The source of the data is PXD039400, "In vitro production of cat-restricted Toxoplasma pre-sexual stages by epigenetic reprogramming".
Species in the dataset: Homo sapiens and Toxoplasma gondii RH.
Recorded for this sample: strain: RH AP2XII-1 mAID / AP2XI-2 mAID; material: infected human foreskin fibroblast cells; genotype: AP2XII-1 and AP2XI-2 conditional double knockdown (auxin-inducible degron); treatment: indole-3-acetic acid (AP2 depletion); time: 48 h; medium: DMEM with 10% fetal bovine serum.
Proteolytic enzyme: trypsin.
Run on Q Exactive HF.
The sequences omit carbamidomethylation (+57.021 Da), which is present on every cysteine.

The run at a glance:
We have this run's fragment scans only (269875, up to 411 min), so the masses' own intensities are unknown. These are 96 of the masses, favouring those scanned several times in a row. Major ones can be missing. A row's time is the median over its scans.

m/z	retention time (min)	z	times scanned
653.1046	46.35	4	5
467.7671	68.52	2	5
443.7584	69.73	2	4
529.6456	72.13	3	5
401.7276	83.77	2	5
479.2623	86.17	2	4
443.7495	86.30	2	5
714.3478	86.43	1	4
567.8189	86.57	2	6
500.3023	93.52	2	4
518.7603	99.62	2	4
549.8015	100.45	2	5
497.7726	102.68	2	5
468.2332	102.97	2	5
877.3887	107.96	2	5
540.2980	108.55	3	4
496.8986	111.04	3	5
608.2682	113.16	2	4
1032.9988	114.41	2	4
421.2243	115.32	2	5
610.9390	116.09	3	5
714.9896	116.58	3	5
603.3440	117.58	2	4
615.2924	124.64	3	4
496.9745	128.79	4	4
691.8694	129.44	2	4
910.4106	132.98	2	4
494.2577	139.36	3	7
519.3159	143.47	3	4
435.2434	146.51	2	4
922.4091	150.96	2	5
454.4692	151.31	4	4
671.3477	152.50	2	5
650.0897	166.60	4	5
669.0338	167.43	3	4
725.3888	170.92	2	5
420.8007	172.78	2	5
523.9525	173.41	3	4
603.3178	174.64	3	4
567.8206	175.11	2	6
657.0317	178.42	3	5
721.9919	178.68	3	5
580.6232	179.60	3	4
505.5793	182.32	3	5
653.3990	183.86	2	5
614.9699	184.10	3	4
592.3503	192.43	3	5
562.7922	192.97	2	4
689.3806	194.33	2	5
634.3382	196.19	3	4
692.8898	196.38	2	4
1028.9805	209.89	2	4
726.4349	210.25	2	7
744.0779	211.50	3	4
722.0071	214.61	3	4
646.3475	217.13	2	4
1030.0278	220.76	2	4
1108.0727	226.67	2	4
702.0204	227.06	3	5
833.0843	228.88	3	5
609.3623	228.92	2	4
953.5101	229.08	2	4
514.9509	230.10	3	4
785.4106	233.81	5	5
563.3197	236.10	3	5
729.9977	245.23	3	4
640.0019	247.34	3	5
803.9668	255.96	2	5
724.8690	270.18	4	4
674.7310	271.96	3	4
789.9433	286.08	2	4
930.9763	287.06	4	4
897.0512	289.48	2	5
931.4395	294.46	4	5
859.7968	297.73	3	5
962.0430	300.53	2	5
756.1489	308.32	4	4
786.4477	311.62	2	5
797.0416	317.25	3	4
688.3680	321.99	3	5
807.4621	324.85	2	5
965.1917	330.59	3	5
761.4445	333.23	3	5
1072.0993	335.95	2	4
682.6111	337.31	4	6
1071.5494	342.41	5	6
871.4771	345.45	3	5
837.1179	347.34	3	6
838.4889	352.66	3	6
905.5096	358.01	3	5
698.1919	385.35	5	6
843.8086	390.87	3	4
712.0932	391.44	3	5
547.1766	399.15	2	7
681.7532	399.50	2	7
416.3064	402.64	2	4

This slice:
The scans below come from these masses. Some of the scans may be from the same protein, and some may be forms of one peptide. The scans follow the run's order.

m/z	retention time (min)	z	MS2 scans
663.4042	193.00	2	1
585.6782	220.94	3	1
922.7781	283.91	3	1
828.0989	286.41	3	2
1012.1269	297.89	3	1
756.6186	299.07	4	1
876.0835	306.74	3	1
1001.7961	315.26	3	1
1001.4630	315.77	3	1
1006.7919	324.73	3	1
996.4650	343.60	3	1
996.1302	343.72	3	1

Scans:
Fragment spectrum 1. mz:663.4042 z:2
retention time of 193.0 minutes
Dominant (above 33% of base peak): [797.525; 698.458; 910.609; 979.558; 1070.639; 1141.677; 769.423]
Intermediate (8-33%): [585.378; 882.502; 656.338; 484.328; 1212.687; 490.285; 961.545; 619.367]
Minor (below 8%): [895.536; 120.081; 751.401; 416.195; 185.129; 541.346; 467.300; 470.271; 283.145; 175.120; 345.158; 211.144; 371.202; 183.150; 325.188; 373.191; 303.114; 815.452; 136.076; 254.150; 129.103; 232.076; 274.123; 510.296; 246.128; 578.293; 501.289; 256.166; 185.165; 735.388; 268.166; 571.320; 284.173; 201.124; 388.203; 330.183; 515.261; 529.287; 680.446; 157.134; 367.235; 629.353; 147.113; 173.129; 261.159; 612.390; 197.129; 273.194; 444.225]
Annotation: 157.134 -> a2+, 175.120 -> y1+, 185.129 -> b2+, 197.129 -> int PV, 232.076 -> int AC, 246.128 -> int CL-CO, 256.166 -> b3+, 274.123 -> int CL, 303.114 -> int AAC, 345.158 -> int ACL, 373.191 -> int CLV, 388.203 -> a4+, 416.195 -> b4+, 444.225 -> int ACLV, 467.300 -> y4-NH3+, 484.328 -> y4+, 585.378 -> y5+, 680.446 -> y6-H2O+, 698.458 -> y6+, 797.525 -> y7+, 910.609 -> y8+, 1070.639 -> y9+, 1141.677 -> y10+
Candidate: LAACLVLTPVLR
Match confidence: very strong
From: Putative GCN1 (TGRH88_075740, A0A7J6K2U3, Toxoplasma gondii)
Probably co-isolated: ISFPLLADVSHK, charge 2, m/z 663.88; its peaks: 147.113 -> y1+, 201.124 -> b2+, 284.173 -> y2+, 371.202 -> y3+, 470.271 -> y4+, 656.338 -> y6+, 769.423 -> y7+, 882.502 -> y8+, 979.558 -> y9+

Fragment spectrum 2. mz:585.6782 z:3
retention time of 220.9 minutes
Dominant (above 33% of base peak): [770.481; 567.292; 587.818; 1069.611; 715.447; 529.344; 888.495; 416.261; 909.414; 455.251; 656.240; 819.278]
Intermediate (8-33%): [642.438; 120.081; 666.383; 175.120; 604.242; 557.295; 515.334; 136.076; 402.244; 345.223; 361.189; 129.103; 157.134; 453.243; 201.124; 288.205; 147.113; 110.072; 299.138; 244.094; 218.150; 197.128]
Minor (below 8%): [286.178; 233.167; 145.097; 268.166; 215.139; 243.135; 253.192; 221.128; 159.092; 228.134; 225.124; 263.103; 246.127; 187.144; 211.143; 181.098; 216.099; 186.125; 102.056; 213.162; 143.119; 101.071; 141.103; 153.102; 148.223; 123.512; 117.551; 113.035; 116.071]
Annotation: 145.097 -> a2+, 175.120 -> y1+, 268.166 -> b3-H2O+, 286.178 -> b3+, 288.205 -> y2+, 345.223 -> y3+, 416.261 -> y4+, 529.344 -> y5+, 642.438 -> y6+, 770.481 -> y8+, 1069.611 -> y11-NH3+
Candidate: TALAAAGLTNTGALIAGLR
Match confidence: strong
From: Putative GCN1 (TGRH88_075740, A0A7J6K2U3, Toxoplasma gondii)

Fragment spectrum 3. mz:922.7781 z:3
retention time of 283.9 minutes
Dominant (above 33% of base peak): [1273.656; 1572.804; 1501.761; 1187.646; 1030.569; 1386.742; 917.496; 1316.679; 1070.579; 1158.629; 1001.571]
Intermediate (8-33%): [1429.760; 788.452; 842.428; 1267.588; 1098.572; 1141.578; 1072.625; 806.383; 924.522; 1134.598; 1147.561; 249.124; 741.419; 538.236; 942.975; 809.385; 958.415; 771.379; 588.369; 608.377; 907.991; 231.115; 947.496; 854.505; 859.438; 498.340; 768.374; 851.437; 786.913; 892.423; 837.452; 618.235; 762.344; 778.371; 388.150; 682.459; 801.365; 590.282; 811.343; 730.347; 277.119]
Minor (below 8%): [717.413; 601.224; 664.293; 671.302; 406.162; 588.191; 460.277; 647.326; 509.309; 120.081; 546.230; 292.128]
Annotation: 120.081 -> imm(F), 249.124 -> a2+, 277.119 -> b2+, 388.150 -> b3-H2O+, 406.162 -> b3+, 460.277 -> y4+, 588.369 -> y5+, 618.235 -> b5-H2O+, 717.413 -> y6+, 786.913 -> y14++, 788.452 -> y7+, 842.428 -> y15-NH3++, 917.496 -> y8+, 1030.569 -> y9+, 1158.629 -> y10+, 1273.656 -> y11+, 1386.742 -> y12+, 1501.761 -> y13+, 1572.804 -> y14+
Candidate: EFEETMDALQADIDQLEAEKAELK
Match confidence: very strong
From: Dynactin subunit 1 (DCTN1, Q14203, Homo sapiens)

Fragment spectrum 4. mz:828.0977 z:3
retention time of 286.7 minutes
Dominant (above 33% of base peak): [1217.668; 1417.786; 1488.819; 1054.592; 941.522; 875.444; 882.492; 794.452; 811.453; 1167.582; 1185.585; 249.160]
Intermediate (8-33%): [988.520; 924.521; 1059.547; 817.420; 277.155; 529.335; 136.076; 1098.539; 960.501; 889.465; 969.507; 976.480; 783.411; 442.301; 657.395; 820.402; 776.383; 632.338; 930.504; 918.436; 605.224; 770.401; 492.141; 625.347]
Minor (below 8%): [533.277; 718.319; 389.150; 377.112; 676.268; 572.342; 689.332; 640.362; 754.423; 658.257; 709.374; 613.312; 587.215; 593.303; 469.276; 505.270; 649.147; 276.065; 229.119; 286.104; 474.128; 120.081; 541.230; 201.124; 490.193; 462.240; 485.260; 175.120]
Annotation: 120.081 -> imm(F), 136.076 -> imm(Y), 201.124 -> int SL, 229.119 -> int LD, 249.160 -> a2+, 276.065 -> int CD, 277.155 -> b2+, 377.112 -> int DTC, 389.150 -> int CDL, 442.301 -> y4+, 492.141 -> int DTCD, 505.270 -> b4+, 529.335 -> y5+, 640.362 -> y6-NH3+, 657.395 -> y6+, 794.452 -> y7+, 941.522 -> y8+, 1217.668 -> y10+, 1417.786 -> y12+, 1488.819 -> y13+
Candidate: YLLDTCDLASLYLFHQSPVVK
Match confidence: very strong
From: Putative GCN1 (TGRH88_075740, A0A7J6K2U3, Toxoplasma gondii)

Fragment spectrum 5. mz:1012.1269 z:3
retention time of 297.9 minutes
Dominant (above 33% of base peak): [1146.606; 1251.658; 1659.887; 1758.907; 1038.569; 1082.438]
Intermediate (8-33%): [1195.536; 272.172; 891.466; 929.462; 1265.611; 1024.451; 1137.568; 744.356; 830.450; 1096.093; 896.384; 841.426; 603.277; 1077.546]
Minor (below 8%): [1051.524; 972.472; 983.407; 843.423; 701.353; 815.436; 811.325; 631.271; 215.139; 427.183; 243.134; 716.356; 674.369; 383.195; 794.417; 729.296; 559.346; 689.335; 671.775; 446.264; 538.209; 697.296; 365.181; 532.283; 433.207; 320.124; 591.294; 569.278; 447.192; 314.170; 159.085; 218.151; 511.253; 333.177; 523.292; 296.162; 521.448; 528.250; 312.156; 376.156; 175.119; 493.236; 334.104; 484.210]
Annotation: 175.119 -> y1+, 272.172 -> y2+, 320.124 -> int GFD, 376.156 -> int IM(ox)D, 447.192 -> int AIM(ox)D, 484.210 -> b5-H2O+, 569.278 -> y9++, 591.294 -> y5+, 671.775 -> b13++, 729.296 -> b14++, 811.325 -> b8+, 896.384 -> y7+, 1024.451 -> y8+, 1082.438 -> b11+, 1195.536 -> b12+, 1265.611 -> y10+
Candidate: VSGEEGHDEAAIM(ox)DALQQLQSW(diox)GFDPR
Match confidence: weak
From: Putative GCN1 (TGRH88_075740, A0A7J6K2U3, Toxoplasma gondii), if the peptide is right

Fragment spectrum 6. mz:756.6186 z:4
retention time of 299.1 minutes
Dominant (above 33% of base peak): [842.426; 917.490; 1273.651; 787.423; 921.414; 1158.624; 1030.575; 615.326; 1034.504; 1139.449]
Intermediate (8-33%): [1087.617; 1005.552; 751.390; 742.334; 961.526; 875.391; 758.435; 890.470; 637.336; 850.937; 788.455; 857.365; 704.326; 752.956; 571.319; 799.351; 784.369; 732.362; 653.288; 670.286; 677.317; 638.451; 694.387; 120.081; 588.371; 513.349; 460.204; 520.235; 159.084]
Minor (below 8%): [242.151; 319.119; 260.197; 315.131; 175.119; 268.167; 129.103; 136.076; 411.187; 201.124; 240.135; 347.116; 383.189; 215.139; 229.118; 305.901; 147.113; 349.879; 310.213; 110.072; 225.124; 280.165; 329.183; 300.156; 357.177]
Compared with scan 3, this peptide measures about 257.13 Da heavier. Shared peaks include scan 3's y5+, y7+, y8+, y9+, y10+ and y11+.
Annotation: 120.081 -> imm(F), 129.103 -> y1-H2O+, 147.113 -> y1+, 201.124 -> int DI-CO, 229.118 -> int DI, 240.135 -> b2-H2O+, 242.151 -> int LQ, 260.197 -> y2+, 300.156 -> int DAL, 315.131 -> int QAD, 329.183 -> int AEK, 357.177 -> int IDQ, 588.371 -> y5+, 637.336 -> y11++, 653.288 -> b11-H2O++, 751.390 -> y13++, 788.455 -> y7+, 842.426 -> y15-NH3++, 850.937 -> y15++, 917.490 -> y8+, 1030.575 -> y9+, 1139.449 -> b9+, 1158.624 -> y10+, 1273.651 -> y11+
Candidate: EKEFEETMDALQADIDQLEAEKAELK
Match confidence: strong
From: Dynactin subunit 1 (DCTN1, Q14203, Homo sapiens)

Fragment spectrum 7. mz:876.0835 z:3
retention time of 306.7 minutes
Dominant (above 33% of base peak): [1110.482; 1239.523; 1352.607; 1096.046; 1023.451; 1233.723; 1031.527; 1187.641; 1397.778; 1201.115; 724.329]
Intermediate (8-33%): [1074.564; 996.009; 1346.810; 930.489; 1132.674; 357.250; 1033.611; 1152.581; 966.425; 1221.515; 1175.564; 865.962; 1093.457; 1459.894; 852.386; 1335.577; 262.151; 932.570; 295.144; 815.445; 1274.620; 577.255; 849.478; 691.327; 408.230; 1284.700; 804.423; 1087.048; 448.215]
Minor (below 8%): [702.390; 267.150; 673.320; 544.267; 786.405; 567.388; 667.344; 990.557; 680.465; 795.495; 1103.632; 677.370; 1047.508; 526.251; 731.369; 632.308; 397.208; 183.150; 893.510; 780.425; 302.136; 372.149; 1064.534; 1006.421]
Annotation: 262.151 -> y2+, 302.136 -> b3+, 372.149 -> int QDQ, 397.208 -> b4-H2O+, 448.215 -> y4+, 526.251 -> b5-H2O+, 544.267 -> b5+, 577.255 -> y5+, 673.320 -> b6-H2O+, 691.327 -> b6+, 724.329 -> y6+, 786.405 -> b7-H2O+, 804.423 -> b7+, 852.386 -> y7+, 966.425 -> y8+, 1006.421 -> y9-NH3+, 1023.451 -> y9+, 1047.508 -> b9+, 1093.457 -> y10-NH3+, 1110.482 -> y10+, 1175.564 -> b10+, 1221.515 -> y11-H2O+, 1239.523 -> y11+, 1274.620 -> b11+, 1335.577 -> y12-NH3+, 1352.607 -> y12+
Candidate: ETALEFLQDQVLESGNQFEADSR
Match confidence: very strong
From: Putative GCN1 (TGRH88_075740, A0A7J6K2U3, Toxoplasma gondii)

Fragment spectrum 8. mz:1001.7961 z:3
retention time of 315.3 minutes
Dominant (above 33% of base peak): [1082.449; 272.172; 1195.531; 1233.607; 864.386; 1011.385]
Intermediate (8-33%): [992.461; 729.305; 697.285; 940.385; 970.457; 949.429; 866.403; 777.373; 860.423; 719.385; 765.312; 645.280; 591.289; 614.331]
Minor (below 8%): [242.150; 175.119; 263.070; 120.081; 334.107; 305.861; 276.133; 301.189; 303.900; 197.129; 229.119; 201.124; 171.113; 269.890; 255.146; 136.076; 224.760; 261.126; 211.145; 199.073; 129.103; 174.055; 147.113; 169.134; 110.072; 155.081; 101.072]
Annotation: 101.072 -> imm(Q), 110.072 -> imm(H), 120.081 -> imm(F), 175.119 -> y1+, 242.150 -> int LQ, 255.146 -> y2-NH3+, 261.126 -> int IM(ox), 263.070 -> int M(ox)D, 272.172 -> y2+, 334.107 -> int M(ox)DA, 591.289 -> y5+, 729.305 -> b14++, 777.373 -> y6+, 864.386 -> y7+, 949.429 -> b18++, 992.461 -> y8+, 1011.385 -> b10+, 1082.449 -> b11+, 1195.531 -> b12+, 1233.607 -> y10+
Candidate: VSGEEGHDEAAIM(ox)DALQQLQSWGFDPR as its M+1 isotope
Match confidence: strong
From: Putative GCN1 (TGRH88_075740, A0A7J6K2U3, Toxoplasma gondii)

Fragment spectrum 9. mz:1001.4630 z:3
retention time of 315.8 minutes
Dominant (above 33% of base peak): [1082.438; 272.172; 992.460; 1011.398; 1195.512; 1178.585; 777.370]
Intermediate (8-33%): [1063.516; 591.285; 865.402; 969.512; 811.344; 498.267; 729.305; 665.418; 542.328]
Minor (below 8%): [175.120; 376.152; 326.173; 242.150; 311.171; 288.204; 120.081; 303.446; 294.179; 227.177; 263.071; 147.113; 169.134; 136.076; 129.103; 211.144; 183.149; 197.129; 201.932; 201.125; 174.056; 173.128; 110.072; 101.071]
Annotation: 101.071 -> imm(Q), 110.072 -> imm(H), 120.081 -> imm(F), 175.120 -> y1+, 242.150 -> int LQ, 263.071 -> int M(ox)D, 272.172 -> y2+, 376.152 -> int IM(ox)D, 498.267 -> int QQLQ, 591.285 -> y5+, 729.305 -> b14++, 777.370 -> y6+, 992.460 -> y8+, 1011.398 -> b10+, 1082.438 -> b11+, 1195.512 -> b12+
Candidate: VSGEEGHDEAAIM(ox)DALQQLQSWGFDPR
Match confidence: strong
From: Putative GCN1 (TGRH88_075740, A0A7J6K2U3, Toxoplasma gondii)

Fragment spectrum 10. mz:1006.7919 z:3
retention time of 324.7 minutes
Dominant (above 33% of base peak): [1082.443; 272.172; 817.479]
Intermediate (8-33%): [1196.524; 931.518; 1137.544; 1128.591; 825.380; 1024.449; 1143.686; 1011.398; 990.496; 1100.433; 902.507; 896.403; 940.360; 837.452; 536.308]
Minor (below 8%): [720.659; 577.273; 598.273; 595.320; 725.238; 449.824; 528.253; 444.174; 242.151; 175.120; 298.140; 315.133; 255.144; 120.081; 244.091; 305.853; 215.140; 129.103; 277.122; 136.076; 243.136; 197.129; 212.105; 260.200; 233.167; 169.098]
Annotation: 120.081 -> imm(F), 169.098 -> b2-H2O+, 175.120 -> y1+, 242.151 -> int LQ, 255.144 -> y2-NH3+, 272.172 -> y2+, 598.273 -> b12++, 896.403 -> y7+, 940.360 -> b9+, 1011.398 -> b10+, 1024.449 -> y8+, 1082.443 -> b11+, 1137.544 -> y9+
Candidate: VSGEEGHDEAAIMDALQQLQSW(diox)GFDPR
Match confidence: very weak
From: Putative GCN1 (TGRH88_075740, A0A7J6K2U3, Toxoplasma gondii), if the peptide is right

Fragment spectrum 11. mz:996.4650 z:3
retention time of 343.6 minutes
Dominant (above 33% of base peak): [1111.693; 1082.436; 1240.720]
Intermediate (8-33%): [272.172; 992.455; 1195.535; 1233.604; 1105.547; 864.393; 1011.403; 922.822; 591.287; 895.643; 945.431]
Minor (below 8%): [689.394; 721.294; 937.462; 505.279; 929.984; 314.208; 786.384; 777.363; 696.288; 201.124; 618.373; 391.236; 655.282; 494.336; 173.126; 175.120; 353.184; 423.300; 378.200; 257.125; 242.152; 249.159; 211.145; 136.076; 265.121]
Annotation: 175.120 -> y1+, 257.125 -> int QQ, 272.172 -> y2+, 591.287 -> y5+, 696.288 -> b7+, 721.294 -> b14++, 777.363 -> y6+, 864.393 -> y7+, 992.455 -> y8+, 1011.403 -> b10+, 1082.436 -> b11+, 1105.547 -> y9+, 1195.535 -> b12+, 1233.604 -> y10+
Candidate: VSGEEGHDEAAIMDALQQLQSWGFDPR as its M+1 isotope
Match confidence: very strong
From: Putative GCN1 (TGRH88_075740, A0A7J6K2U3, Toxoplasma gondii)

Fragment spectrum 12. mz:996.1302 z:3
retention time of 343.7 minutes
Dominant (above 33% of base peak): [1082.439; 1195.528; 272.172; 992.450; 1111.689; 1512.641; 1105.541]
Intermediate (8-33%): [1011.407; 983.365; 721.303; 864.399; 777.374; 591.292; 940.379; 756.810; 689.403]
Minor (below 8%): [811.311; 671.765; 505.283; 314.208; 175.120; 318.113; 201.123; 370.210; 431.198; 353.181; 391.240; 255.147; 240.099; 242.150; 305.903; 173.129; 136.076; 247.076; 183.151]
Compared with scan 9, the neutral mass is about 16.00 Da lighter. Recurring here: that scan's b10+, b11+, b12+, y1+, y2+, y5+, y6+ and y8+. Moved by the same mass, divided by the ion's charge: that scan's b14++ to 721.303.
Annotation: 175.120 -> y1+, 242.150 -> int LQ, 247.076 -> int MD, 255.147 -> y2-NH3+, 272.172 -> y2+, 318.113 -> int MDA, 370.210 -> int LQQ, 431.198 -> int AIMD, 591.292 -> y5+, 721.303 -> b14++, 756.810 -> b15++, 777.374 -> y6+, 811.311 -> b8+, 864.399 -> y7+, 940.379 -> b9+, 992.450 -> y8+, 1011.407 -> b10+, 1082.439 -> b11+, 1105.541 -> y9+, 1195.528 -> b12+, 1512.641 -> b15+
Candidate: VSGEEGHDEAAIMDALQQLQSWGFDPR
Match confidence: very strong
From: Putative GCN1 (TGRH88_075740, A0A7J6K2U3, Toxoplasma gondii)

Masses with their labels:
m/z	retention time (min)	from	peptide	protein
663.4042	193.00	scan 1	LAACLVLTPVLR	Putative GCN1 (A0A7J6K2U3)
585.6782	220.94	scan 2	TALAAAGLTNTGALIAGLR	Putative GCN1 (A0A7J6K2U3)
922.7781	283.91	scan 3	EFEETMDALQADIDQLEAEKAELK	DCTN1
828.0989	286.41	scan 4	YLLDTCDLASLYLFHQSPVVK	Putative GCN1 (A0A7J6K2U3)
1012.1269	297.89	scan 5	VSGEEGHDEAAIM(ox)DALQQLQSW(diox)GFDPR (only a guess)	Putative GCN1 (A0A7J6K2U3), if the peptide is right
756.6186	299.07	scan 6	EKEFEETMDALQADIDQLEAEKAELK	DCTN1
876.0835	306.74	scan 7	ETALEFLQDQVLESGNQFEADSR	Putative GCN1 (A0A7J6K2U3)
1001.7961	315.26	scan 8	VSGEEGHDEAAIM(ox)DALQQLQSWGFDPR as its M+1 isotope	Putative GCN1 (A0A7J6K2U3)
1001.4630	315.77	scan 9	VSGEEGHDEAAIM(ox)DALQQLQSWGFDPR	Putative GCN1 (A0A7J6K2U3)
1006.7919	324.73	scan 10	VSGEEGHDEAAIMDALQQLQSW(diox)GFDPR (only a guess)	Putative GCN1 (A0A7J6K2U3), if the peptide is right
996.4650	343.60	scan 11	VSGEEGHDEAAIMDALQQLQSWGFDPR as its M+1 isotope	Putative GCN1 (A0A7J6K2U3)
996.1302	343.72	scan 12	VSGEEGHDEAAIMDALQQLQSWGFDPR	Putative GCN1 (A0A7J6K2U3)

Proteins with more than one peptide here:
- Scans 1, 2, 4, 7, 8, 9, 11 and 12: 5 peptides of Putative GCN1 (TGRH88_075740, A0A7J6K2U3, Toxoplasma gondii). These scans cover residues 3176-3210, 3277-3295, 3315-3335 and 3348-3374 of its 3416 residues. Scans 5 and 10 may belong here too.
- Scans 3 and 6: 2 peptides of Dynactin subunit 1 (DCTN1, Q14203, Homo sapiens). These scans cover residues 1009-1034 of its 1278 residues.